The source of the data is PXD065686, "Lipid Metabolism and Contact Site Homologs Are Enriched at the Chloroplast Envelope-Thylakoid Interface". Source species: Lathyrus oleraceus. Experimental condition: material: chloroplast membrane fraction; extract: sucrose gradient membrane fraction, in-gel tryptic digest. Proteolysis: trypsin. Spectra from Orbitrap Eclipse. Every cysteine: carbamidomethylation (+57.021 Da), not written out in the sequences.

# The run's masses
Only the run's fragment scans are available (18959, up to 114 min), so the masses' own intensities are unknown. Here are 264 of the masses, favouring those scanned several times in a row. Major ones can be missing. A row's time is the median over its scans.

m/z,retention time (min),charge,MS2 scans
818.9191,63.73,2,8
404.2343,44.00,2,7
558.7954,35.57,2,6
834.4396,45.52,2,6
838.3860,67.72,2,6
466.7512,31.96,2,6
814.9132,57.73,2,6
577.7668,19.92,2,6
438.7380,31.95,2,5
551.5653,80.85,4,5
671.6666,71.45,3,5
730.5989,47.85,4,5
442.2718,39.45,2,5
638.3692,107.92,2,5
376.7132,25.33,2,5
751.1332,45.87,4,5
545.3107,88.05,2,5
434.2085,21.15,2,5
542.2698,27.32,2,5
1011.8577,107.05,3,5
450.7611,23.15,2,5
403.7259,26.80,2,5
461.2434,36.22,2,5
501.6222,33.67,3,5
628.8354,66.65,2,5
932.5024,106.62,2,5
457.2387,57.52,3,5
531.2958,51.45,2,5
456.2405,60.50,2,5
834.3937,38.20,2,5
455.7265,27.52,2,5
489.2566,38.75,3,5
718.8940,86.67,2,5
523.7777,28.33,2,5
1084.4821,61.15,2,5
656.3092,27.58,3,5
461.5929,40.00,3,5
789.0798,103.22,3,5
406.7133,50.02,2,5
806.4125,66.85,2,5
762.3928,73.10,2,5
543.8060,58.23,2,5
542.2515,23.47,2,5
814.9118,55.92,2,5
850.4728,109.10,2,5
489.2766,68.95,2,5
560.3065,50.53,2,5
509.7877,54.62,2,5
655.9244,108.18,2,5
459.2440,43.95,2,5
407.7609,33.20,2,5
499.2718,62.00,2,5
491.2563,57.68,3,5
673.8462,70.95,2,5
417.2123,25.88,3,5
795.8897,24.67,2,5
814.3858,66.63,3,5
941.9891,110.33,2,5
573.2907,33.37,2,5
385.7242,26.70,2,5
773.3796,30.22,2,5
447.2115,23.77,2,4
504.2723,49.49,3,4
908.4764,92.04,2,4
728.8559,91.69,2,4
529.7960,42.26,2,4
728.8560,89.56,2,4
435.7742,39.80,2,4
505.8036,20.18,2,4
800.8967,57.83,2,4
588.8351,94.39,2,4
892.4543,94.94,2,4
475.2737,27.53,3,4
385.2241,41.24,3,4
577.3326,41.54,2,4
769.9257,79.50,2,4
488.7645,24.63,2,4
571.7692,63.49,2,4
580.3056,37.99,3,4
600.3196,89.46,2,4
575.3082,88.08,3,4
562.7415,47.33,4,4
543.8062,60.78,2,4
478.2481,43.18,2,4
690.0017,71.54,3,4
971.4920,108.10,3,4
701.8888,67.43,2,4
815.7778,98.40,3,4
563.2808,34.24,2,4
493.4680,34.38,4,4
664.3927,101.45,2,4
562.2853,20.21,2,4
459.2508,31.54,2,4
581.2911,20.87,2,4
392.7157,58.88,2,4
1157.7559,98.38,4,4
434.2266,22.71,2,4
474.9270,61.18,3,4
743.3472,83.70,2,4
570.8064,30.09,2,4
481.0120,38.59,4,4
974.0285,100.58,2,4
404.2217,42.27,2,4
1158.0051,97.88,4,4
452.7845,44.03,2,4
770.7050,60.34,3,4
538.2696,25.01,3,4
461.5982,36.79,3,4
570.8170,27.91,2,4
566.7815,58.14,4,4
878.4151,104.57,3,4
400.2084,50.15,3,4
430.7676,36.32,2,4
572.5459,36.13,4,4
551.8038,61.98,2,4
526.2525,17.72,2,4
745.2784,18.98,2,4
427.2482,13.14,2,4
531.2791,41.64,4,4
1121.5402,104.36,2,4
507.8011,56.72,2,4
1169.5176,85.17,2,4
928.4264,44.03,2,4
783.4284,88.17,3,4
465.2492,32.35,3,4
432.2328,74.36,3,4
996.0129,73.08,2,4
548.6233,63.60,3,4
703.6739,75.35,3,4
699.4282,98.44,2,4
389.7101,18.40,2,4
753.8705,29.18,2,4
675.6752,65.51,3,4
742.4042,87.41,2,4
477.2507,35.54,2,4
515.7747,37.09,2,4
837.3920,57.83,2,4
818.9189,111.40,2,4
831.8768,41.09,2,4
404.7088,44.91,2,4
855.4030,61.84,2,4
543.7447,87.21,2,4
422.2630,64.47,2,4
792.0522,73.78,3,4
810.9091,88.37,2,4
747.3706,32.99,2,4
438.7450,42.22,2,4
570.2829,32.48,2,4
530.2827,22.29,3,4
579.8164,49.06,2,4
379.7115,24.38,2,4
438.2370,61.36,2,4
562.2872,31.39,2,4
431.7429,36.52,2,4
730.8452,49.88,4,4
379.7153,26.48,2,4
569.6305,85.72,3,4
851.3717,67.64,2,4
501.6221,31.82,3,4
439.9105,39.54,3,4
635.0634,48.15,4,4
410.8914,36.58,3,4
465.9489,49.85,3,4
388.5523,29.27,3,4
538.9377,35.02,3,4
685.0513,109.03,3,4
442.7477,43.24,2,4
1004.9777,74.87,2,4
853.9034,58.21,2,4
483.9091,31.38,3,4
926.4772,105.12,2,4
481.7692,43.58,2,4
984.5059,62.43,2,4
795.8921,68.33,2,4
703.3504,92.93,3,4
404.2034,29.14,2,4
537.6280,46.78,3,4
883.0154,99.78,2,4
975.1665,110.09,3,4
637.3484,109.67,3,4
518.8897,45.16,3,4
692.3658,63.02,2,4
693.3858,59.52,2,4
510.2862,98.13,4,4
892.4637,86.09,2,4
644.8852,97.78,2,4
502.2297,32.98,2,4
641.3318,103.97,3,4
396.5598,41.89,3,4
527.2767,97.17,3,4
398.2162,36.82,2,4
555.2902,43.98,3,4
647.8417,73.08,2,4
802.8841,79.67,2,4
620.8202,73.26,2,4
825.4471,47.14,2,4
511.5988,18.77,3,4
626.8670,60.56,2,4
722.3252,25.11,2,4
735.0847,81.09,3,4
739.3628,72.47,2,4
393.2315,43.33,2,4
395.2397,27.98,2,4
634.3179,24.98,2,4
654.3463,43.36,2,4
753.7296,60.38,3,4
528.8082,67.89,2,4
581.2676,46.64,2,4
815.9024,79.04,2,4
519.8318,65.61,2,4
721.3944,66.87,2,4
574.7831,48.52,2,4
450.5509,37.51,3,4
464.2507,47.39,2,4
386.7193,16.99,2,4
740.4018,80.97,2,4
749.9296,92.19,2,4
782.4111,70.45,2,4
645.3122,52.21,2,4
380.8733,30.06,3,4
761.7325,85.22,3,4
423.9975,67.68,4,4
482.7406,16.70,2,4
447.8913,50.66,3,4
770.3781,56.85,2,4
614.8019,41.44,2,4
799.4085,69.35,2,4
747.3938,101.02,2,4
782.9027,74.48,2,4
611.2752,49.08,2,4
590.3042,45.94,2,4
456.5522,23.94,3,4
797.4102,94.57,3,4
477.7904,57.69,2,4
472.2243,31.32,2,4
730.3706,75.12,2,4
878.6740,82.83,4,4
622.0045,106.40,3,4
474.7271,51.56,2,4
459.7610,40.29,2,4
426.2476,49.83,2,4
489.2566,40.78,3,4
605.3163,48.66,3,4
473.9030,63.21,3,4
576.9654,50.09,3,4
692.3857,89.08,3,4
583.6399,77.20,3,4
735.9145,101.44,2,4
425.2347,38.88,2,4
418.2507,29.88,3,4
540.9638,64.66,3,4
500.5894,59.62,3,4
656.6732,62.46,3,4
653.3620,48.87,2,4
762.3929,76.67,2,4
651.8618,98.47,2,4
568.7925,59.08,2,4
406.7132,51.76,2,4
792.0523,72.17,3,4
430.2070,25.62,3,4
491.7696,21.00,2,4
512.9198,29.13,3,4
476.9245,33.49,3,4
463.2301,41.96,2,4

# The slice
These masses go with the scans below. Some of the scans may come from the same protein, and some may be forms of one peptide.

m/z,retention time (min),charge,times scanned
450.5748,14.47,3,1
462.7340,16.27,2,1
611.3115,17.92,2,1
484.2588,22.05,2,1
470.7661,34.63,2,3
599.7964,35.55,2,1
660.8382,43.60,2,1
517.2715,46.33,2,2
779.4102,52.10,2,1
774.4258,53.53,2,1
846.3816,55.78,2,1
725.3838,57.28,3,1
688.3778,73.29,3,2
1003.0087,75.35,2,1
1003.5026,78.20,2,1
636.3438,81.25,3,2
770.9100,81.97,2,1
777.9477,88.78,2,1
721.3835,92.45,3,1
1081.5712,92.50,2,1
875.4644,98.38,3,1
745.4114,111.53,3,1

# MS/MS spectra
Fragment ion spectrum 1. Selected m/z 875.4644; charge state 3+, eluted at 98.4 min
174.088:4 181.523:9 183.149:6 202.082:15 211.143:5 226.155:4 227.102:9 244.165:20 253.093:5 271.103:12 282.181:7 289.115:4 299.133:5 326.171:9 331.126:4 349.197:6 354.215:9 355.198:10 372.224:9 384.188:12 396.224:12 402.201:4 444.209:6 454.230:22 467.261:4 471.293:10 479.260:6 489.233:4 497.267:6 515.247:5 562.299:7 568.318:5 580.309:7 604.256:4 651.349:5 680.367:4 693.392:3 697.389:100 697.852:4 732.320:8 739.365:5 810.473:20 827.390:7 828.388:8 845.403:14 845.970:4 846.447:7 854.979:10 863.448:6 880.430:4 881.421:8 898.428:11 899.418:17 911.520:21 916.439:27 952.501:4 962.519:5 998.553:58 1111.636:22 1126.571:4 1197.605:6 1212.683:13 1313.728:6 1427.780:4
ID: NSSLSDQLAPLANTTLSTLPEVQPK - secure, 99%
Source protein: Smr domain-containing protein (KIW84_042401, A0A9D4XCW5)
Labelled peaks: 174.088 (a2) | 183.149 (internal PL-28) | 202.082 (b2) | 211.143 (internal PL) | 226.155 (y2-18) | 227.102 (internal PE) | 244.165 (y2) | 271.103 (b3-18) | 282.181 (internal LAP) | 289.115 (b3) | 326.171 (internal PEV) | 331.126 (internal SDQ) | 349.197 (y6^2) | 354.215 (y3-18) | 355.198 (y3-17) | 372.224 (y3) | 384.188 (b4-18) | 396.224 (internal PLAN) | 402.201 (b4) | 444.209 (internal LSDQ) | 454.230 (internal PEVQ) | 471.293 (y4) | 489.233 (b5) | 604.256 (b6) | 680.367 (y6-17) | 697.389 (y6) | 732.320 (b7) | 810.473 (y7) | 827.390 (b8-18) | 845.403 (b8) | 845.970 (y16-18^2) | 854.979 (y16^2) | 898.428 (b9-18) | 899.418 (b9-17) | 911.520 (y8) | 916.439 (b9) | 998.553 (y9) | 1111.636 (y10) | 1126.571 (b11) | 1197.605 (b12) | 1212.683 (y11) | 1313.728 (y12) | 1427.780 (y13)

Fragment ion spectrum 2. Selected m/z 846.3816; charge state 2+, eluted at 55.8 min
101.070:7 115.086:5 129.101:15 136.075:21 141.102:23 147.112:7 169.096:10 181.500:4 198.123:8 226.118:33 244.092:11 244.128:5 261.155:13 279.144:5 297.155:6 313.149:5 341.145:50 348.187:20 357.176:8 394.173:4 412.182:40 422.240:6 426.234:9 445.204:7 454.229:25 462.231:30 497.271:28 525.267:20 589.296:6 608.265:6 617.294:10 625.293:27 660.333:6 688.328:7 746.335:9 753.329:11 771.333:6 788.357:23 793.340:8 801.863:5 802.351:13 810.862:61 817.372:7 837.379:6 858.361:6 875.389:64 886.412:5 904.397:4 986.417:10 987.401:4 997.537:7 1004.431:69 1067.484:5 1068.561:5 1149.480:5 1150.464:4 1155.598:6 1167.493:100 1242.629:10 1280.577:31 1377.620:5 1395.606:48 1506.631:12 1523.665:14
ID: APQDLYESYYNSNK - secure, 99%
Source protein: Endoplasmin homolog (KIW84_060072, A0A9D4VYL1)
Labelled peaks: 101.070 (Q immonium) | 129.101 (y1-18) | 136.075 (Y immonium) | 141.102 (a2) | 147.112 (y1) | 169.096 (b2) | 198.123 (internal PQ-28) | 226.118 (internal PQ) | 244.092 (internal QD) | 244.128 (y2-17) | 261.155 (y2) | 279.144 (b3-18) | 297.155 (b3) | 341.145 (internal PQD) | 348.187 (y3) | 357.176 (internal QDL) | 394.173 (b4-18) | 412.182 (b4) | 445.204 (y4-17) | 454.229 (internal PQDL) | 462.231 (y4) | 497.271 (a5) | 525.267 (b5) | 608.265 (y5-17) | 617.294 (internal PQDLY) | 625.293 (y5) | 660.333 (a6) | 688.328 (b6) | 746.335 (internal PQDLYE) | 753.329 (y12-18^2) | 771.333 (y6-17) | 788.357 (y6) | 801.863 (y13-18^2) | 802.351 (y13-17^2) | 810.862 (y13^2) | 817.372 (b7) | 837.379 (prec-18^2) | 858.361 (y7-17) | 875.389 (y7) | 904.397 (b8) | 986.417 (y8-18) | 987.401 (y8-17) | 1004.431 (y8) | 1149.480 (y9-18) | 1150.464 (y9-17) | 1167.493 (y9) | 1280.577 (y10) | 1395.606 (y11) | 1506.631 (y12-17) | 1523.665 (y12)

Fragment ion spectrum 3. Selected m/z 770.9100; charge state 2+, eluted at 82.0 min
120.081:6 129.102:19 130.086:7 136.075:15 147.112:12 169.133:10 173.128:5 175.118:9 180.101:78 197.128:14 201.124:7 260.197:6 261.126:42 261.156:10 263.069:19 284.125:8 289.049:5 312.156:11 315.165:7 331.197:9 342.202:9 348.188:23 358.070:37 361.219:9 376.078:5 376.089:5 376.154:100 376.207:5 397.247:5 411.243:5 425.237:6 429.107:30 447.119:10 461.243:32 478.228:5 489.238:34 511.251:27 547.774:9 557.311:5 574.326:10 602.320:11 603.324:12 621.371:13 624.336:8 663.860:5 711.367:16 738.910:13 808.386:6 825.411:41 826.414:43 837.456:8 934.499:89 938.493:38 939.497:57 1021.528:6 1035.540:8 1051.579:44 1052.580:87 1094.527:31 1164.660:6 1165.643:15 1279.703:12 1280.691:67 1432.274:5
ID: LM[+15.9949]DILINSLYSNK isolated at M+1 - secure, 99%
Source protein: Endoplasmin homolog (KIW84_060072, A0A9D4VYL1)
Labelled peaks: 129.102 (y1-18) | 130.086 (y1-17) | 136.075 (Y immonium) | 147.112 (y1) | 197.128 (b2-64) | 261.126 (b2) | 261.156 (y2) | 312.156 (b3-64) | 315.165 (internal INS) | 342.202 (internal DIL) | 348.188 (y3) | 376.154 (b3) | 425.237 (b4-64) | 461.243 (y8-17^2) | 478.228 (internal NSLY) | 489.238 (b4) | 511.251 (y4) | 574.326 (y10-17^2) | 602.320 (b5) | 603.324 (b5 M+1) | 624.336 (y5) | 711.367 (y6) | 808.386 (y7-17) | 825.411 (y7) | 826.414 (y7 M+1) | 938.493 (y8) | 939.497 (y8 M+1) | 1051.579 (y9) | 1052.580 (y9 M+1) | 1164.660 (y10)

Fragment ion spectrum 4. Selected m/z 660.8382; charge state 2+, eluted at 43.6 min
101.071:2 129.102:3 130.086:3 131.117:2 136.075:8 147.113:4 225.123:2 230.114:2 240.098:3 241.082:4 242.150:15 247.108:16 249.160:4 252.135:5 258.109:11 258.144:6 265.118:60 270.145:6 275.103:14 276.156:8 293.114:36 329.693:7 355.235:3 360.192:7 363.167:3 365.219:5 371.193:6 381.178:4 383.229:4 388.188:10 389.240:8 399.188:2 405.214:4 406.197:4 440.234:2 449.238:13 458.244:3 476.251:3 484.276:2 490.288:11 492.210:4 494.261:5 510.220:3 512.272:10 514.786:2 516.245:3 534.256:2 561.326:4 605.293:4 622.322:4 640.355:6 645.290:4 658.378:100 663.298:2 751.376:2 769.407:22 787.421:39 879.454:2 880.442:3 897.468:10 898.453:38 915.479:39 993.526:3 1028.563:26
ID: EYIQEPATIEK - secure, 99%
Source protein: Mitochondrial ATP synthase subunit G protein (KIW84_070559, A0A9D4ZUL7)
Labelled peaks: 101.071 (Q immonium) | 129.102 (y1-18) | 130.086 (y1-17) | 136.075 (Y immonium) | 147.113 (y1) | 230.114 (internal QE-28) | 240.098 (internal QE-18) | 242.150 (internal IQ) | 252.135 (internal PAT-18) | 258.109 (internal QE) | 258.144 (y2-18) | 265.118 (a2) | 270.145 (internal PAT) | 275.103 (b2-18) | 276.156 (y2) | 293.114 (b2) | 329.693 (y6^2) | 371.193 (internal IQE) | 383.229 (internal PATI) | 388.188 (b3-18) | 389.240 (y3) | 399.188 (internal EPAT) | 405.214 (internal YIQ) | 406.197 (b3) | 449.238 (y8-18^2) | 458.244 (y8^2) | 490.288 (y4) | 512.272 (internal PATIE) | 514.786 (y9^2) | 516.245 (b4-18) | 534.256 (b4) | 561.326 (y5) | 645.290 (b5-18) | 658.378 (y6) | 663.298 (b5) | 769.407 (y7-18) | 787.421 (y7) | 897.468 (y8-18) | 898.453 (y8-17) | 915.479 (y8) | 1028.563 (y9)

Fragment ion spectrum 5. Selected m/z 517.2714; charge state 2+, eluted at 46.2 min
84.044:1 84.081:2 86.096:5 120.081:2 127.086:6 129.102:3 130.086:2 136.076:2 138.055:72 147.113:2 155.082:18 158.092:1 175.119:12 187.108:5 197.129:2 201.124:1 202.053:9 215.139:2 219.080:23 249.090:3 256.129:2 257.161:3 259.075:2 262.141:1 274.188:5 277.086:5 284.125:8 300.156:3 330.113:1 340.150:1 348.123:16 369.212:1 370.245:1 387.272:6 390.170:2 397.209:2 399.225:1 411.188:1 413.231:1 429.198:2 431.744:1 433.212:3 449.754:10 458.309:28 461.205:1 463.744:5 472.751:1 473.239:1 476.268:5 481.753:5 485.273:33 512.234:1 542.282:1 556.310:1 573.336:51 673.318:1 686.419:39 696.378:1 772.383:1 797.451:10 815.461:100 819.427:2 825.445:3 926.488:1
ID: AM[+15.9949]EIDALVR - secure, 99%
Source protein: Smr domain-containing protein (KIW84_042401, A0A9D4XCW5)
Labelled peaks: 84.044 (E-18 immonium) | 86.096 (L/I immonium) | 155.082 (b2-64) | 158.092 (y1-17) | 175.119 (y1) | 219.080 (b2) | 249.090 (internal M[+15.9949]E-28) | 257.161 (y2-17) | 259.075 (internal M[+15.9949]E-18) | 274.188 (y2) | 277.086 (internal M[+15.9949]E) | 284.125 (b3-64) | 300.156 (internal IDA) | 330.113 (b3-18) | 348.123 (b3) | 370.245 (y3-17) | 387.272 (y3) | 390.170 (internal M[+15.9949]EI) | 397.209 (b4-64) | 399.225 (internal DALV) | 429.198 (internal EIDA) | 433.212 (a4) | 449.754 (y8-64^2) | 458.309 (y4) | 461.205 (b4) | 472.751 (y8-18^2) | 473.239 (y8-17^2) | 481.753 (y8^2) | 485.273 (prec-64^2) | 512.234 (b5-64) | 556.310 (y5-17) | 573.336 (y5) | 686.419 (y6) | 797.451 (y7-18) | 815.461 (y7)

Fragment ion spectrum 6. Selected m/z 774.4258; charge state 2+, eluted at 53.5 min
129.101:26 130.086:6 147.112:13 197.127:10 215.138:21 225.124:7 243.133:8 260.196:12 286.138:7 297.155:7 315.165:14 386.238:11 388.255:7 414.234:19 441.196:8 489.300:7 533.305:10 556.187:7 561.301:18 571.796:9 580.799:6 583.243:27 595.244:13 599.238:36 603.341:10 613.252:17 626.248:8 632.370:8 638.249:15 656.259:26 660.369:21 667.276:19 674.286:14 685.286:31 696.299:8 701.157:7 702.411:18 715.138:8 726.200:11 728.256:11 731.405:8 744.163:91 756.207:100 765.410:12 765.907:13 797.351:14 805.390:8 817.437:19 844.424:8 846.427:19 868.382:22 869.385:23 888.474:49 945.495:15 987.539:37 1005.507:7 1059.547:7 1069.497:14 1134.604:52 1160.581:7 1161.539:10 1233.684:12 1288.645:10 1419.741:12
ID: KGEVFVADVNTQLK - secure, 99%
Source protein: Mitochondrial porin (KIW84_011940, A0A9D5BGC6)
Labelled peaks: 129.101 (y1-18) | 130.086 (y1-17) | 147.112 (y1) | 260.196 (y2) | 286.138 (internal GEV) | 297.155 (b3-18) | 315.165 (b3) | 386.238 (a4) | 388.255 (y3) | 414.234 (b4) | 489.300 (y4) | 533.305 (a5) | 561.301 (b5) | 571.796 (b11-18^2) | 580.799 (b11^2) | 603.341 (y5) | 632.370 (a6) | 660.369 (b6) | 702.411 (y6) | 731.405 (b7) | 765.410 (prec-18^2) | 765.907 (prec-17^2) | 817.437 (y7) | 846.427 (b8) | 888.474 (y8) | 945.495 (b9) | 987.539 (y9) | 1059.547 (b10) | 1134.604 (y10) | 1160.581 (b11) | 1233.684 (y11) | 1288.645 (b12) | 1419.741 (y13)

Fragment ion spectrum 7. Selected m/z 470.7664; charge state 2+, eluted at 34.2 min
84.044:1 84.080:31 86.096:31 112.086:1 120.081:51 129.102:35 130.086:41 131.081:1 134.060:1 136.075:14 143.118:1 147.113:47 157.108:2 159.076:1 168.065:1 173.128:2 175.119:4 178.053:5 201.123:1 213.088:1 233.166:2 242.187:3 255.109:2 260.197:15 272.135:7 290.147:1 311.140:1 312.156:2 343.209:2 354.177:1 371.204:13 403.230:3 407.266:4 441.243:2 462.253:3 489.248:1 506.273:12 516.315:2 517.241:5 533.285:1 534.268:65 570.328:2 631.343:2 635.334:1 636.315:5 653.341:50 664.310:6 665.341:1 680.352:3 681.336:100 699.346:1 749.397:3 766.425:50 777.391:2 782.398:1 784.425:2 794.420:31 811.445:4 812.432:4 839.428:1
ID: RDVYFLK - secure, 99%
Source protein: Cytochrome f (petA, P00155)
Labelled peaks: 84.080 (K-17 immonium) | 86.096 (L/I immonium) | 112.086 (R-17 immonium) | 120.081 (F immonium) | 129.102 (y1-18) | 130.086 (y1-17) | 136.075 (Y immonium) | 147.113 (y1) | 242.187 (y2-18) | 255.109 (b2-17) | 260.197 (y2) | 272.135 (b2) | 311.140 (internal YF) | 343.209 (a3) | 354.177 (b3-17) | 371.204 (b3) | 407.266 (y3) | 462.253 (prec-17^2) | 506.273 (a4) | 517.241 (b4-17) | 534.268 (b4) | 570.328 (y4) | 653.341 (a5) | 664.310 (b5-17) | 681.336 (b5) | 766.425 (a6) | 777.391 (b6-17) | 784.425 (y6) | 794.420 (b6)

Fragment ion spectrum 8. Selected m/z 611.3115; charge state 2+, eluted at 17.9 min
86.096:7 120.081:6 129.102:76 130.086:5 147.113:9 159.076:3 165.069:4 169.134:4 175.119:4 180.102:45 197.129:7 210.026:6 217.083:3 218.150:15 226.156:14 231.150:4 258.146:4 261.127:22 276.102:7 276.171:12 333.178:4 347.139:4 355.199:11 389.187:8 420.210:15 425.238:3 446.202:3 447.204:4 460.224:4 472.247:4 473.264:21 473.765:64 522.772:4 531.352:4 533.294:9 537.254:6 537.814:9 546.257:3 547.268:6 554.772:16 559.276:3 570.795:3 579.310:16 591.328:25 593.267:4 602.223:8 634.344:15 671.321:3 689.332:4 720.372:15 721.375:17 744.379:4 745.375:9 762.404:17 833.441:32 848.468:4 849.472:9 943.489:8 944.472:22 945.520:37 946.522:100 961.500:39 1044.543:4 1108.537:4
ID: IM[+15.9949]QAQTLSDAK - secure, 99%
Source protein: Endoplasmin homolog (KIW84_060072, A0A9D4VYL1)
Labelled peaks: 86.096 (L/I immonium) | 129.102 (y1-18) | 130.086 (y1-17) | 147.113 (y1) | 197.129 (b2-64) | 218.150 (y2) | 258.146 (y5-18^2) | 261.127 (b2) | 333.178 (y3) | 347.139 (internal M[+15.9949]QA) | 389.187 (b3) | 420.210 (y4) | 460.224 (b4) | 472.247 (y9-18^2) | 522.772 (y10-64^2) | 533.294 (y5) | 546.257 (y10-17^2) | 554.772 (y10^2) | 579.310 (prec-64^2) | 634.344 (y6) | 671.321 (b6-18) | 689.332 (b6) | 745.375 (y7-17) | 762.404 (y7) | 833.441 (y8) | 943.489 (y9-18) | 944.472 (y9-17) | 961.500 (y9) | 1044.543 (y10-64) | 1108.537 (y10)

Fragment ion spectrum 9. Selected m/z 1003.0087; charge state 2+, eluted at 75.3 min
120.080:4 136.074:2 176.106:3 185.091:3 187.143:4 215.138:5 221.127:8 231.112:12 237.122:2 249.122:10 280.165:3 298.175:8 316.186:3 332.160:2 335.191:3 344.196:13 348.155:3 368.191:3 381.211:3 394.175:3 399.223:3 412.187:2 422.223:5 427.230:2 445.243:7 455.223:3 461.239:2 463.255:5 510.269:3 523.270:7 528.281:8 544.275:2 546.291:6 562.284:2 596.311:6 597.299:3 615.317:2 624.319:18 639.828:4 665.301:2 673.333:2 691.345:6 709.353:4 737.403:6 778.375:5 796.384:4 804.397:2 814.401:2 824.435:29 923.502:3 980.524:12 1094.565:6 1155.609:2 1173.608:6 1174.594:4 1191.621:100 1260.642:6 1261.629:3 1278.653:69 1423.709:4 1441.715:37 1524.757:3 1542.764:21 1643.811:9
ID: FTLTTYSPNGVSITTSSTK - secure, 99%
Source protein: Mitochondrial porin (KIW84_011940, A0A9D5BGC6)
Labelled peaks: 120.080 (F immonium) | 136.074 (Y immonium) | 185.091 (internal SP) | 187.143 (internal TL-28) | 215.138 (internal TL) | 221.127 (a2) | 231.112 (b2-18) | 249.122 (b2) | 298.175 (internal TLT-18) | 316.186 (internal TLT) | 335.191 (y3) | 344.196 (b3-18) | 348.155 (internal YSP) | 368.191 (internal PNGV) | 422.223 (y4) | 445.243 (b4-18) | 455.223 (internal PNGVS) | 463.255 (b4) | 523.270 (y5) | 546.291 (b5-18) | 596.311 (y12^2) | 624.319 (y6) | 639.828 (y13^2) | 709.353 (b6-18) | 737.403 (y7) | 796.384 (b7-18) | 814.401 (b7) | 824.435 (y8) | 923.502 (y9) | 980.524 (y10) | 1094.565 (y11) | 1173.608 (y12-18) | 1174.594 (y12-17) | 1191.621 (y12) | 1260.642 (y13-18) | 1261.629 (y13-17) | 1278.653 (y13) | 1423.709 (y14-18) | 1441.715 (y14) | 1524.757 (y15-18) | 1542.764 (y15) | 1643.811 (y16)

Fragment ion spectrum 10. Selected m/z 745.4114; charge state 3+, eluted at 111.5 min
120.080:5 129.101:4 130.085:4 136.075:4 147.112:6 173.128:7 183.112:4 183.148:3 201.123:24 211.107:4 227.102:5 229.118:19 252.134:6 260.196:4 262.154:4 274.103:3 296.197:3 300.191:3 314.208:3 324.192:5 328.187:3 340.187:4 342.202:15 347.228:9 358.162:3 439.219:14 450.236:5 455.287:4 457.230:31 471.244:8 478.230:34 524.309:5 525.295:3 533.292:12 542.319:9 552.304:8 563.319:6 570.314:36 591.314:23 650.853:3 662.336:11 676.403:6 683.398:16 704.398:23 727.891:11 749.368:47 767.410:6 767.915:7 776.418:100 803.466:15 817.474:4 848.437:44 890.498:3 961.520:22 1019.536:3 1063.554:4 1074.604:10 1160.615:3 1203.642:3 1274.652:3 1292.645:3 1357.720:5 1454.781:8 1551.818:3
ID: EVIDIIPPGPELLVSEGESIK - secure, 99%
Source protein: Cytochrome f (petA, P00155)
Labelled peaks: 129.101 (y1-18) | 130.085 (y1-17) | 147.112 (y1) | 201.123 (a2) | 211.107 (b2-18) | 227.102 (internal PE) | 229.118 (b2) | 252.134 (internal PPG) | 260.196 (y2) | 274.103 (internal SEG) | 300.191 (internal LVS) | 314.208 (a3) | 324.192 (b3-18) | 328.187 (internal VID) | 340.187 (internal PEL) | 342.202 (b3) | 347.228 (y3) | 439.219 (b4-18) | 455.287 (internal IDII) | 457.230 (b4) | 478.230 (internal PPGPE) | 533.292 (y5) | 542.319 (a5) | 552.304 (b5-18) | 570.314 (b5) | 591.314 (internal PPGPEL) | 650.853 (y12^2) | 662.336 (y6) | 683.398 (b6) | 727.891 (y14^2) | 749.368 (y7) | 767.410 (y15-18^2) | 767.915 (y15-18^2 M+1) | 776.418 (y15^2) | 848.437 (y8) | 961.520 (y9) | 1074.604 (y10) | 1160.615 (b11) | 1203.642 (y11) | 1357.720 (y13) | 1454.781 (y14) | 1551.818 (y15)

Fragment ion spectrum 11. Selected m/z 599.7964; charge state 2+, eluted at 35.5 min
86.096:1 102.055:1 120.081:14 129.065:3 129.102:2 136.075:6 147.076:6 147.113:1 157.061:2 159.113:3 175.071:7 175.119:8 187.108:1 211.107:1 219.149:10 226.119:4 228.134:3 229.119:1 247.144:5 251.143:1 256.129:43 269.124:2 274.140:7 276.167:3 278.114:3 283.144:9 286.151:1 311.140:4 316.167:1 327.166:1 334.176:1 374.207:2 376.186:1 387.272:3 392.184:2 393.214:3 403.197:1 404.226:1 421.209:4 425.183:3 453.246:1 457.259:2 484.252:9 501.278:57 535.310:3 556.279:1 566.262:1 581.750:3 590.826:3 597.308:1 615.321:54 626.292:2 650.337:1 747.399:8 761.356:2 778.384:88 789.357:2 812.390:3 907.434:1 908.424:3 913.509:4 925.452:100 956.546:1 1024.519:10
ID: SSVFYNPQTR - secure, 99%
Source protein: Smr domain-containing protein (KIW84_042401, A0A9D4XCW5)
Labelled peaks: 120.081 (F immonium) | 136.075 (Y immonium) | 147.076 (a2) | 157.061 (b2-18) | 159.113 (internal SV-28) | 175.071 (b2) | 175.119 (y1) | 187.108 (internal SV) | 219.149 (internal VF-28) | 226.119 (internal PQ) | 247.144 (internal VF) | 256.129 (b3-18) | 274.140 (b3) | 276.167 (y2) | 278.114 (internal YN) | 283.144 (internal FY-28) | 311.140 (internal FY) | 316.167 (internal SVF-18) | 327.166 (internal PQT) | 334.176 (internal SVF) | 393.214 (a4) | 403.197 (b4-18) | 404.226 (y3) | 421.209 (b4) | 425.183 (internal FYN) | 484.252 (y4-17) | 501.278 (y4) | 556.279 (y9^2) | 566.262 (b5-18) | 597.308 (y5-18) | 615.321 (y5) | 761.356 (y6-17) | 778.384 (y6) | 907.434 (y7-18) | 908.424 (y7-17) | 925.452 (y7) | 1024.519 (y8)

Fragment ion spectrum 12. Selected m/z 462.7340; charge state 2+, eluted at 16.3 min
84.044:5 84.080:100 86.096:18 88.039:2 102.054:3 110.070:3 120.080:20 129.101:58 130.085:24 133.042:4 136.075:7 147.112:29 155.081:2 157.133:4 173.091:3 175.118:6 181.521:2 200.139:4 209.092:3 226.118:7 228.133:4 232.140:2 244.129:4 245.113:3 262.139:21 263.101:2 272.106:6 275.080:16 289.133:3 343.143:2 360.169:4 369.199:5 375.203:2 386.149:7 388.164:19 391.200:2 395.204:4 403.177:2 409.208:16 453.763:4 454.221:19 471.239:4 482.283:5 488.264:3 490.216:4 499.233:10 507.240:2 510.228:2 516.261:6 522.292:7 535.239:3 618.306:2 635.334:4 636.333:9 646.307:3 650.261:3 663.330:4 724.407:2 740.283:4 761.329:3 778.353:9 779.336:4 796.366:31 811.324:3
ID: KCNLFDK - secure, 99%
Source protein: Smr domain-containing protein (KIW84_042401, A0A9D4XCW5)
Labelled peaks: 84.080 (K-17 immonium) | 86.096 (L/I immonium) | 88.039 (D immonium) | 120.080 (F immonium) | 129.101 (y1-18) | 130.085 (y1-17) | 133.042 (C(cam) immonium) | 147.112 (y1) | 200.139 (internal NL-28) | 228.133 (internal NL) | 244.129 (y2-18) | 245.113 (y2-17) | 262.139 (y2) | 263.101 (internal FD) | 272.106 (b2-17) | 275.080 (internal CN) | 289.133 (b2) | 375.203 (internal NLF) | 386.149 (b3-17) | 388.164 (internal CNL) | 391.200 (y3-18) | 403.177 (b3) | 409.208 (y3) | 454.221 (prec-17^2) | 488.264 (a4) | 499.233 (b4-17) | 516.261 (b4) | 522.292 (y4) | 635.334 (a5) | 636.333 (y5) | 646.307 (b5-17) | 663.330 (b5) | 761.329 (b6-17) | 778.353 (b6) | 779.336 (y6-17) | 796.366 (y6)
Probable second peptide in the scan: LADDDYGR (2+, m/z 462.71): 175.118 (y1) | 232.140 (y2) | 395.204 (y3) | 510.228 (y4) | 740.283 (y6) | 811.324 (y7)

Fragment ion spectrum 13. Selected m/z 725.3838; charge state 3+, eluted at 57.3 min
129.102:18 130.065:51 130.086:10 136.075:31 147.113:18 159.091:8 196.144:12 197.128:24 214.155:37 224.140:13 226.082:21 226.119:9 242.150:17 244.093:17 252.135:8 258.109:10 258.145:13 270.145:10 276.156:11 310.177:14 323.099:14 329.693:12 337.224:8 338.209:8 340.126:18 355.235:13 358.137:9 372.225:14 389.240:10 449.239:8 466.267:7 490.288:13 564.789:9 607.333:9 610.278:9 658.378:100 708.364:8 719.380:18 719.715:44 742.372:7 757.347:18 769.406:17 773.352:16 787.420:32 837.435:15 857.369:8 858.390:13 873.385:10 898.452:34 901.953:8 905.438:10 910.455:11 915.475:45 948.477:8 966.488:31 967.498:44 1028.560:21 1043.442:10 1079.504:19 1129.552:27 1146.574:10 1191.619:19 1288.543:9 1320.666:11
Compared with scan 4, this peptide measures about 853.47 Da heavier. The peaks in common include scan 4's y2, y3, y4, y6, y6^2, y7, y8 and y9. Shifted by that mass: scan 4's b2 to 1146.574 (b9 here).
ID: QLLEQNKEYIQEPATIEK - secure, 99%
Source protein: Mitochondrial ATP synthase subunit G protein (KIW84_070559, A0A9D4ZUL7)
Labelled peaks: 129.102 (y1-18) | 130.086 (y1-17) | 136.075 (Y immonium) | 147.113 (y1) | 214.155 (a2) | 224.140 (b2-18) | 242.150 (b2) | 252.135 (internal PAT-18) | 258.109 (internal EQ) | 258.145 (y2-18) | 270.145 (internal PAT) | 276.156 (y2) | 329.693 (y6^2) | 337.224 (b3-18) | 338.209 (b3-17) | 355.235 (b3) | 389.240 (y3) | 449.239 (y8-18^2) | 466.267 (b4-18) | 490.288 (y4) | 564.789 (b9-18^2) | 658.378 (y6) | 708.364 (b6-18) | 719.380 (prec-18^3) | 719.715 (prec-17^3) | 769.406 (y7-18) | 787.420 (y7) | 898.452 (y8-17) | 901.953 (y15-17^2) | 910.455 (y15^2) | 915.475 (y8) | 966.488 (b8-17) | 1028.560 (y9) | 1129.552 (b9-17) | 1146.574 (b9) | 1191.619 (y10) | 1320.666 (y11)

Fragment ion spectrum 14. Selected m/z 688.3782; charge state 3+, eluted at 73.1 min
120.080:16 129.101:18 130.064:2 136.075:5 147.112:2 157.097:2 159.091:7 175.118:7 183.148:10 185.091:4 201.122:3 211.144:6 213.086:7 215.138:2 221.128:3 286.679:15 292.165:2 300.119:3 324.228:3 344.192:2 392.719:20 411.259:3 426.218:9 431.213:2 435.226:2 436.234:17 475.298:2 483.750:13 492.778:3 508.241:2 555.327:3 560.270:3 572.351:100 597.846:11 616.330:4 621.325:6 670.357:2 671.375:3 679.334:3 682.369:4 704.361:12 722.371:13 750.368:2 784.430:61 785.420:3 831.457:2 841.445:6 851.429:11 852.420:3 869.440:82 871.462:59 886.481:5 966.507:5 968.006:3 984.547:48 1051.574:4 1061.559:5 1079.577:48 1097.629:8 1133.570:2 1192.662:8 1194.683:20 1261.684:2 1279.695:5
ID: KYSEITFPILSPDPATKR - secure, 99%
Source protein: Cytochrome f (petA, P00155)
Labelled peaks: 120.080 (F immonium) | 136.075 (Y immonium) | 157.097 (internal SP-28) | 175.118 (y1) | 183.148 (internal PI-28) | 185.091 (internal SP) | 201.122 (internal LS) | 211.144 (internal PI) | 213.086 (internal PD) | 215.138 (internal IT) | 286.679 (y5^2) | 292.165 (b2) | 300.119 (internal SPD) | 324.228 (internal PIL) | 344.192 (y6^2) | 392.719 (y7^2) | 411.259 (internal PILS) | 426.218 (b7-18^2) | 431.213 (internal SEIT) | 435.226 (b7^2) | 436.234 (y8^2) | 475.298 (y4) | 483.750 (b8^2) | 492.778 (y9^2) | 508.241 (b4) | 555.327 (y5-17) | 572.351 (y5) | 597.846 (y11^2) | 621.325 (b5) | 670.357 (y6-17) | 671.375 (y12^2) | 682.369 (prec-18^3) | 704.361 (b6-18) | 722.371 (b6) | 784.430 (y7) | 841.445 (a7) | 851.429 (b7-18) | 852.420 (b7-17) | 869.440 (b7) | 871.462 (y8) | 886.481 (y16^2) | 968.006 (y17^2) | 984.547 (y9) | 1061.559 (b9-18) | 1079.577 (b9) | 1097.629 (y10) | 1192.662 (b10) | 1194.683 (y11) | 1261.684 (b11-18) | 1279.695 (b11)

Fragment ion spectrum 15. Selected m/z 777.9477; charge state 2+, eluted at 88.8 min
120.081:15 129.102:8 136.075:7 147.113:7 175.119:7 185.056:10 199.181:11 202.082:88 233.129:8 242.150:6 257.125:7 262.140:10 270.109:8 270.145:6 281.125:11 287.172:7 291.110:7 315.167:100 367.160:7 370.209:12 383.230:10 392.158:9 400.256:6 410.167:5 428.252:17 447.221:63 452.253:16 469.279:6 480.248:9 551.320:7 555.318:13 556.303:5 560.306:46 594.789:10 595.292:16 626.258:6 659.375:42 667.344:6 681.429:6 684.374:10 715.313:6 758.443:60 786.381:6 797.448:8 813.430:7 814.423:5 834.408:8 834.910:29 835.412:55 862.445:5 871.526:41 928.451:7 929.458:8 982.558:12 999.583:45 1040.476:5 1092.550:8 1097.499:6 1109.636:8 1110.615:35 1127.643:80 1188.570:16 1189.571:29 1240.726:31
ID: SNLIQQIVVIGQDK - secure, 99%
Source protein: Acyl-activating enzyme 16 (KIW84_052949, A0A9D5AI35)
Labelled peaks: 129.102 (y1-18) | 147.113 (y1) | 185.056 (b2-17) | 202.082 (b2) | 242.150 (internal IQ) | 257.125 (internal QQ) | 262.140 (y2) | 287.172 (a3) | 315.167 (b3) | 370.209 (internal IQQ) | 400.256 (a4) | 428.252 (b4) | 447.221 (y4) | 469.279 (internal NLIQ) | 555.318 (y10-18^2) | 560.306 (y5) | 659.375 (y6) | 667.344 (b6-17) | 684.374 (b6) | 758.443 (y7) | 797.448 (b7) | 871.526 (y8) | 982.558 (y9-17) | 999.583 (y9) | 1109.636 (y10-18) | 1110.615 (y10-17) | 1127.643 (y10) | 1240.726 (y11)

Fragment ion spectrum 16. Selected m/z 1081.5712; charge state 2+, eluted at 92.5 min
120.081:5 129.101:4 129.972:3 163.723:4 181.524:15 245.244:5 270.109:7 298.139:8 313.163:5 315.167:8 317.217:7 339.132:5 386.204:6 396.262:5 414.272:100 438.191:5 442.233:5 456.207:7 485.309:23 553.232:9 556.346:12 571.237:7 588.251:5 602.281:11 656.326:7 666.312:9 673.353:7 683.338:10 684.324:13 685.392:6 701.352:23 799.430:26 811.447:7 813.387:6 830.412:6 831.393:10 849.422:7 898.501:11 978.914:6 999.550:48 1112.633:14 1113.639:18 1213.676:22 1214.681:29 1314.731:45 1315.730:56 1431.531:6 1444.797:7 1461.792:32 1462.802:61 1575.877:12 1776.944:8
ID: VDTASNLFTTITVNEAAPGLK - secure, 99%
Source protein: Mitochondrial porin (KIW84_011940, A0A9D5BGC6)
Labelled peaks: 120.081 (F immonium) | 129.101 (y1-18) | 298.139 (b3-18) | 315.167 (internal SNL) | 317.217 (y3) | 386.204 (internal ASNL) | 396.262 (y4-18) | 414.272 (y4) | 456.207 (b5-18) | 485.309 (y5) | 556.346 (y6) | 571.237 (b6-17) | 673.353 (a7) | 683.338 (b7-18) | 684.324 (b7-17) | 685.392 (y7) | 701.352 (b7) | 799.430 (y8) | 830.412 (b8-18) | 831.393 (b8-17) | 898.501 (y9) | 999.550 (y10) | 1112.633 (y11) | 1113.639 (y11 M+1) | 1213.676 (y12) | 1214.681 (y12 M+1) | 1314.731 (y13) | 1315.730 (y13 M+1) | 1461.792 (y14)

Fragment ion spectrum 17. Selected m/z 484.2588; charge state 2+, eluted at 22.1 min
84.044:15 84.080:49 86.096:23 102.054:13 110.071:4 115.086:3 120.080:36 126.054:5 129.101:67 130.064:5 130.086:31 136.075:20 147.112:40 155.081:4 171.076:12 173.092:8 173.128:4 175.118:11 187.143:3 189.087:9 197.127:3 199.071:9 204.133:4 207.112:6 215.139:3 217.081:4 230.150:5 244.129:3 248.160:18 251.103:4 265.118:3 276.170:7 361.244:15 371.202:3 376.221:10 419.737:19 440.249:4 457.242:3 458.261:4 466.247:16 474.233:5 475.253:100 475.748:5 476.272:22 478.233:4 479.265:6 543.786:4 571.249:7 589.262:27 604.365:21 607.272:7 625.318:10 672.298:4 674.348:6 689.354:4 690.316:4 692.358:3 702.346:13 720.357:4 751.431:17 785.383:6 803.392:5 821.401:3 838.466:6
ID: ESFKDLTK - secure, 99%
Source protein: Endoplasmin homolog (KIW84_060072, A0A9D4VYL1)
Labelled peaks: 84.044 (E-18 immonium) | 84.080 (K-17 immonium) | 86.096 (L/I immonium) | 102.054 (a1) | 120.080 (F immonium) | 129.101 (y1-18) | 130.086 (y1-17) | 147.112 (y1) | 187.143 (internal LT-28) | 189.087 (a2) | 197.127 (internal LT-18) | 199.071 (b2-18) | 215.139 (internal LT) | 217.081 (b2) | 230.150 (y2-18) | 244.129 (internal KD) | 248.160 (y2) | 276.170 (internal FK) | 361.244 (y3) | 376.221 (y6^2) | 419.737 (y7^2) | 458.261 (y4-18) | 474.233 (b4-18) | 475.253 (prec-18^2) | 475.748 (prec-17^2) | 476.272 (y4) | 478.233 (internal SFKD) | 589.262 (b5-18) | 604.365 (y5) | 607.272 (b5) | 692.358 (a6) | 702.346 (b6-18) | 720.357 (b6) | 751.431 (y6) | 803.392 (b7-18) | 821.401 (b7) | 838.466 (y7)

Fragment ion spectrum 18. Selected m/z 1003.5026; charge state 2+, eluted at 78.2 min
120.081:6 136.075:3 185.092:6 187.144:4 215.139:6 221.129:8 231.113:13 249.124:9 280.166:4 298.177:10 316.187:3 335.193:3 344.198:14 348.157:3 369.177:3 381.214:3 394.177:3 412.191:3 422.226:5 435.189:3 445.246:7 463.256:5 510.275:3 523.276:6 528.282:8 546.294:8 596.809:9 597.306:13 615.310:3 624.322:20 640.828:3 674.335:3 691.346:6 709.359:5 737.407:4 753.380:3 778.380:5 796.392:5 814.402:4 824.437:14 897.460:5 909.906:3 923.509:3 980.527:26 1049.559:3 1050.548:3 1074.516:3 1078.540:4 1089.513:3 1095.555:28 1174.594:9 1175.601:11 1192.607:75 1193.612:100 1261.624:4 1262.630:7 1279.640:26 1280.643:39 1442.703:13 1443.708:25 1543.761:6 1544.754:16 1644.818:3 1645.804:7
Compared with scan 9, the neutral mass is about 0.99 Da heavier. The peaks in common include scan 9's y3, y4, y5, y6, y7, y8, y9 and y10. Shifted by that mass, divided by the ion's charge: scan 9's y11 to 1095.555, y12 to 1192.607, y12^2 to 596.809, y13 to 1279.640, y14 to 1442.703.
ID: FTLTTYSPN[+0.9840]GVSITTSSTK - secure, 99%
Source protein: Mitochondrial porin (KIW84_011940, A0A9D5BGC6)
Labelled peaks: 120.081 (F immonium) | 136.075 (Y immonium) | 185.092 (internal SP) | 187.144 (internal TL-28) | 215.139 (internal TL) | 221.129 (a2) | 231.113 (b2-18) | 249.124 (b2) | 298.177 (internal TLT-18) | 316.187 (internal TLT) | 335.193 (y3) | 344.198 (b3-18) | 348.157 (internal YSP) | 369.177 (internal PN[+0.9840]GV) | 422.226 (y4) | 445.246 (b4-18) | 463.256 (b4) | 523.276 (y5) | 546.294 (b5-18) | 596.809 (y12^2) | 597.306 (y12^2 M+1) | 624.322 (y6) | 709.359 (b6-18) | 737.407 (y7) | 796.392 (b7-18) | 814.402 (b7) | 824.437 (y8) | 923.509 (y9) | 980.527 (y10) | 1095.555 (y11) | 1174.594 (y12-18) | 1175.601 (y12-18 M+1) | 1192.607 (y12) | 1193.612 (y12 M+1) | 1261.624 (y13-18) | 1279.640 (y13) | 1280.643 (y13 M+1) | 1442.703 (y14) | 1543.761 (y15)

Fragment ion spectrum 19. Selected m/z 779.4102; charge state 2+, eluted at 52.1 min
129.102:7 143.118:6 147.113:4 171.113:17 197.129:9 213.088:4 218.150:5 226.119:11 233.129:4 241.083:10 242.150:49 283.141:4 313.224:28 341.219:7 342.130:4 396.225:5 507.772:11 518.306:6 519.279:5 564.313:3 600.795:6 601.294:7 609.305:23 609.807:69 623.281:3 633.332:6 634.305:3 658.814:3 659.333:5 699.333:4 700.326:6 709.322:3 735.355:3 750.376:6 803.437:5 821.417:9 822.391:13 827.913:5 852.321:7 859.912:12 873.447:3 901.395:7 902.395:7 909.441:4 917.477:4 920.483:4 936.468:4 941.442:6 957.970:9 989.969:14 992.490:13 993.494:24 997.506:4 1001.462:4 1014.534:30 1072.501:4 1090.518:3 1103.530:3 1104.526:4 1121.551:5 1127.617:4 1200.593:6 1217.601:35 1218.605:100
ID: IGAVPQGLSTDSDVAK - secure, 99%
Source protein: Endoplasmin homolog (KIW84_060072, A0A9D4VYL1)
Labelled peaks: 129.102 (y1-18) | 143.118 (a2) | 147.113 (y1) | 171.113 (b2) | 218.150 (y2) | 242.150 (b3) | 283.141 (internal PQG) | 313.224 (a4) | 341.219 (b4) | 396.225 (internal AVPQ) | 519.279 (y5) | 600.795 (y12-17^2) | 601.294 (y12-17^2 M+1) | 609.305 (y12^2) | 634.305 (y6) | 735.355 (y7) | 822.391 (y8) | 992.490 (y10) | 1103.530 (y11-17) | 1104.526 (y11-17 M+1) | 1217.601 (y12)

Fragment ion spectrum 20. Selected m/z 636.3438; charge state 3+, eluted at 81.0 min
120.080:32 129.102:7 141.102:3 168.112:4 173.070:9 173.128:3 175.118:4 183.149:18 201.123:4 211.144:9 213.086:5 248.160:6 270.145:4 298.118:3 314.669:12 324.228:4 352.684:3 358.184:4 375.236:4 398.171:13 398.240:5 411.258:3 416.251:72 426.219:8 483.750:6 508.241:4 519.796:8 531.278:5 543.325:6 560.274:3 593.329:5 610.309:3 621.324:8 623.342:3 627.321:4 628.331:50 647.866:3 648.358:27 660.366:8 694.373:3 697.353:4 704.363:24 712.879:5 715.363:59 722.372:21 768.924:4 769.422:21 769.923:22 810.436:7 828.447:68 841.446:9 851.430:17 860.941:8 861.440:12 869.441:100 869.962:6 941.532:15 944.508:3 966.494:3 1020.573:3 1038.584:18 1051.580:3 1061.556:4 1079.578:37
Compared with scan 14, this peptide measures about 156.10 Da lighter. The peaks in common include scan 14's b4, b5, b6, b7, b8^2 and b9. Shifted by that mass, divided by the ion's charge: that scan's y5 to 416.251 (y4 here), y7 to 628.331 (y6 here), y7^2 to 314.669 (y6^2 here), y8 to 715.363 (y7 here), y8^2 to 358.184 (y7^2 here).
ID: KYSEITFPILSPDPATK - secure, 99%
Source protein: Cytochrome f (petA, P00155)
Labelled peaks: 120.080 (F immonium) | 129.102 (y1-18) | 173.128 (internal LS-28) | 183.149 (internal PI-28) | 201.123 (internal LS) | 211.144 (internal PI) | 213.086 (internal PD) | 248.160 (y2) | 270.145 (internal PAT) | 314.669 (y6^2) | 324.228 (internal PIL) | 352.684 (b6-18^2) | 358.184 (y7^2) | 398.240 (y4-18) | 411.258 (internal PILS) | 416.251 (y4) | 426.219 (b7-18^2) | 483.750 (b8^2) | 508.241 (b4) | 519.796 (y10^2) | 531.278 (y5) | 593.329 (y11^2) | 621.324 (b5) | 623.342 (internal PILSPD) | 628.331 (y6) | 694.373 (a6) | 697.353 (y7-18) | 704.363 (b6-18) | 715.363 (y7) | 722.372 (b6) | 810.436 (y8-18) | 828.447 (y8) | 841.446 (a7) | 851.430 (b7-18) | 869.441 (b7) | 941.532 (y9) | 966.494 (b8) | 1020.573 (y10-18) | 1038.584 (y10) | 1051.580 (a9) | 1079.578 (b9)

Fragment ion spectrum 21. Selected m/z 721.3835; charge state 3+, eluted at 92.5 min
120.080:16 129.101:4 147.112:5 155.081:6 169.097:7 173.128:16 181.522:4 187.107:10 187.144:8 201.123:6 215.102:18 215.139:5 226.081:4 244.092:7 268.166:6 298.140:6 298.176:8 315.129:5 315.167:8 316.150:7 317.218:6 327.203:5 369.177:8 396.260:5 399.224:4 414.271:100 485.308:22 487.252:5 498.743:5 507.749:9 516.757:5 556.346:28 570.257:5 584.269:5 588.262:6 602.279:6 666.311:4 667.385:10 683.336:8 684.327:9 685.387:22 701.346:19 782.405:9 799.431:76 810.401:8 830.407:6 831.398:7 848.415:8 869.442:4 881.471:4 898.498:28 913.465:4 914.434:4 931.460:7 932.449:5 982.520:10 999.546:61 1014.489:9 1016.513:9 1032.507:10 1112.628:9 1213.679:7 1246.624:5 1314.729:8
Same neutral mass as scan 16, in a different charge state and at about the same time. Shared peaks include that scan's y6, y7, y8, y9, y10, y11, y12 and y13.
ID: VDTASNLFTTITVNEAAPGLK - secure, 99%
Source protein: Mitochondrial porin (KIW84_011940, A0A9D5BGC6)
Labelled peaks: 120.080 (F immonium) | 129.101 (y1-18) | 147.112 (y1) | 155.081 (internal PG) | 169.097 (internal AP) | 173.128 (internal TV-28) | 187.107 (a2) | 187.144 (internal TI-28) | 201.123 (internal TV) | 215.102 (b2) | 215.139 (internal TI) | 226.081 (internal NE-18) | 244.092 (internal NE) | 268.166 (internal PGL) | 298.140 (b3-18) | 315.129 (internal NEA) | 315.167 (internal SNL) | 316.150 (b3) | 317.218 (y3) | 369.177 (b4-18) | 396.260 (y4-18) | 414.271 (y4) | 485.308 (y5) | 556.346 (y6) | 570.257 (b6-18) | 588.262 (b6) | 683.336 (b7-18) | 685.387 (y7) | 701.346 (b7) | 782.405 (y8-17) | 799.431 (y8) | 830.407 (b8-18) | 848.415 (b8) | 881.471 (y9-17) | 898.498 (y9) | 931.460 (b9-18) | 982.520 (y10-17) | 999.546 (y10) | 1032.507 (b10-18) | 1112.628 (y11) | 1213.679 (y12) | 1246.624 (b12-18) | 1314.729 (y13)

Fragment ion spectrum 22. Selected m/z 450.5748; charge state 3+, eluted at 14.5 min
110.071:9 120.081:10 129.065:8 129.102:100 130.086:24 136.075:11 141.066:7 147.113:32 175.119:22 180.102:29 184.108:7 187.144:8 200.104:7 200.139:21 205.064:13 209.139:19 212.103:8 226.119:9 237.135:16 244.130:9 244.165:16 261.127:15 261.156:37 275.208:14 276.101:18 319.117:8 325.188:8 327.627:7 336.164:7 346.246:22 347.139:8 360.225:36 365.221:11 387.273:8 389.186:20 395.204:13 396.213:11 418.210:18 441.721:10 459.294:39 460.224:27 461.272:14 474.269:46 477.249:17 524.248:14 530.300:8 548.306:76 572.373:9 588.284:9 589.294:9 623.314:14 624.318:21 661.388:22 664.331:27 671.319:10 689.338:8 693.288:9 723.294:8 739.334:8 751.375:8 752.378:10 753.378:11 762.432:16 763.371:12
Relative to scan 8, the neutral mass is about 128.09 Da heavier. Recurring here: that scan's b2, b3, b4, b6 and y1. Shifted by that mass: that scan's y2 to 346.246 (y3 here), y3 to 461.272 (y4 here), y4 to 548.306 (y5 here), y5 to 661.388 (y6 here), y6 to 762.432 (y7 here).
ID: IM[+15.9949]QAQTLSDAKK - secure, 99%
Source protein: Endoplasmin homolog (KIW84_060072, A0A9D4VYL1)
Labelled peaks: 129.102 (y1-18) | 130.086 (y1-17) | 147.113 (y1) | 261.127 (b2) | 275.208 (y2) | 325.188 (b3-64) | 346.246 (y3) | 347.139 (internal M[+15.9949]QA) | 389.186 (b3) | 460.224 (b4) | 461.272 (y4) | 530.300 (y5-18) | 548.306 (y5) | 588.284 (b5) | 661.388 (y6) | 671.319 (b6-18) | 689.338 (b6) | 762.432 (y7)

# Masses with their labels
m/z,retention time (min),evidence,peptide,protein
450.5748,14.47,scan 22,IM[+15.9949]QAQTLSDAKK,Endoplasmin homolog (A0A9D4VYL1)
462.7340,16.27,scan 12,KCNLFDK,Smr domain-containing protein (A0A9D4XCW5)
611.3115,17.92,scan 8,IM[+15.9949]QAQTLSDAK,Endoplasmin homolog (A0A9D4VYL1)
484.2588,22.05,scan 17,ESFKDLTK,Endoplasmin homolog (A0A9D4VYL1)
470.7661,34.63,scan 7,RDVYFLK,petA
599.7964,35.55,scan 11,SSVFYNPQTR,Smr domain-containing protein (A0A9D4XCW5)
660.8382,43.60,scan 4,EYIQEPATIEK,Mitochondrial ATP synthase subunit G protein (A0A9D4ZUL7)
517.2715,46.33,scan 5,AM[+15.9949]EIDALVR,Smr domain-containing protein (A0A9D4XCW5)
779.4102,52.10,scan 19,IGAVPQGLSTDSDVAK,Endoplasmin homolog (A0A9D4VYL1)
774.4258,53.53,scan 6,KGEVFVADVNTQLK,Mitochondrial porin (A0A9D5BGC6)
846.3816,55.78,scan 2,APQDLYESYYNSNK,Endoplasmin homolog (A0A9D4VYL1)
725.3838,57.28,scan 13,QLLEQNKEYIQEPATIEK,Mitochondrial ATP synthase subunit G protein (A0A9D4ZUL7)
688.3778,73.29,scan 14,KYSEITFPILSPDPATKR,petA
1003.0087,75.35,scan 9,FTLTTYSPNGVSITTSSTK,Mitochondrial porin (A0A9D5BGC6)
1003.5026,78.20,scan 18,FTLTTYSPN[+0.9840]GVSITTSSTK,Mitochondrial porin (A0A9D5BGC6)
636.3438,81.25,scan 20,KYSEITFPILSPDPATK,petA
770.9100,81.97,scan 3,LM[+15.9949]DILINSLYSNK isolated at M+1,Endoplasmin homolog (A0A9D4VYL1)
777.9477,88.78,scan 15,SNLIQQIVVIGQDK,Acyl-activating enzyme 16 (A0A9D5AI35)
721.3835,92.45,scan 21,VDTASNLFTTITVNEAAPGLK,Mitochondrial porin (A0A9D5BGC6)
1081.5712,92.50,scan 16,VDTASNLFTTITVNEAAPGLK,Mitochondrial porin (A0A9D5BGC6)
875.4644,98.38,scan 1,NSSLSDQLAPLANTTLSTLPEVQPK,Smr domain-containing protein (A0A9D4XCW5)
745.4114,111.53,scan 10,EVIDIIPPGPELLVSEGESIK,petA

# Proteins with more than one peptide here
- Scans 1, 5, 11 and 12: 4 peptides of Smr domain-containing protein (KIW84_042401, A0A9D4XCW5). These scans cover residues 61-85, 113-122, 235-241 and 482-490 of its 713 residues.
- Scans 2, 3, 8, 17, 19 and 22: 6 peptides of Endoplasmin homolog (KIW84_060072, A0A9D4VYL1). These scans cover residues 48-63, 90-102, 403-416, 641-648 and 689-700 of its 817 residues.
- Scans 4 and 13: 2 peptides of Mitochondrial ATP synthase subunit G protein (KIW84_070559, A0A9D4ZUL7). These scans cover residues 29-46 of its 122 residues.
- Scans 6, 9, 16, 18 and 21: 3 peptides of Mitochondrial porin (KIW84_011940, A0A9D5BGC6). These scans cover residues 29-61 and 71-91 of its 276 residues.
- Scans 7, 10, 14 and 20: 4 peptides of Cytochrome f (petA, P00155). These scans cover residues 157-180 and 237-257 of its 320 residues.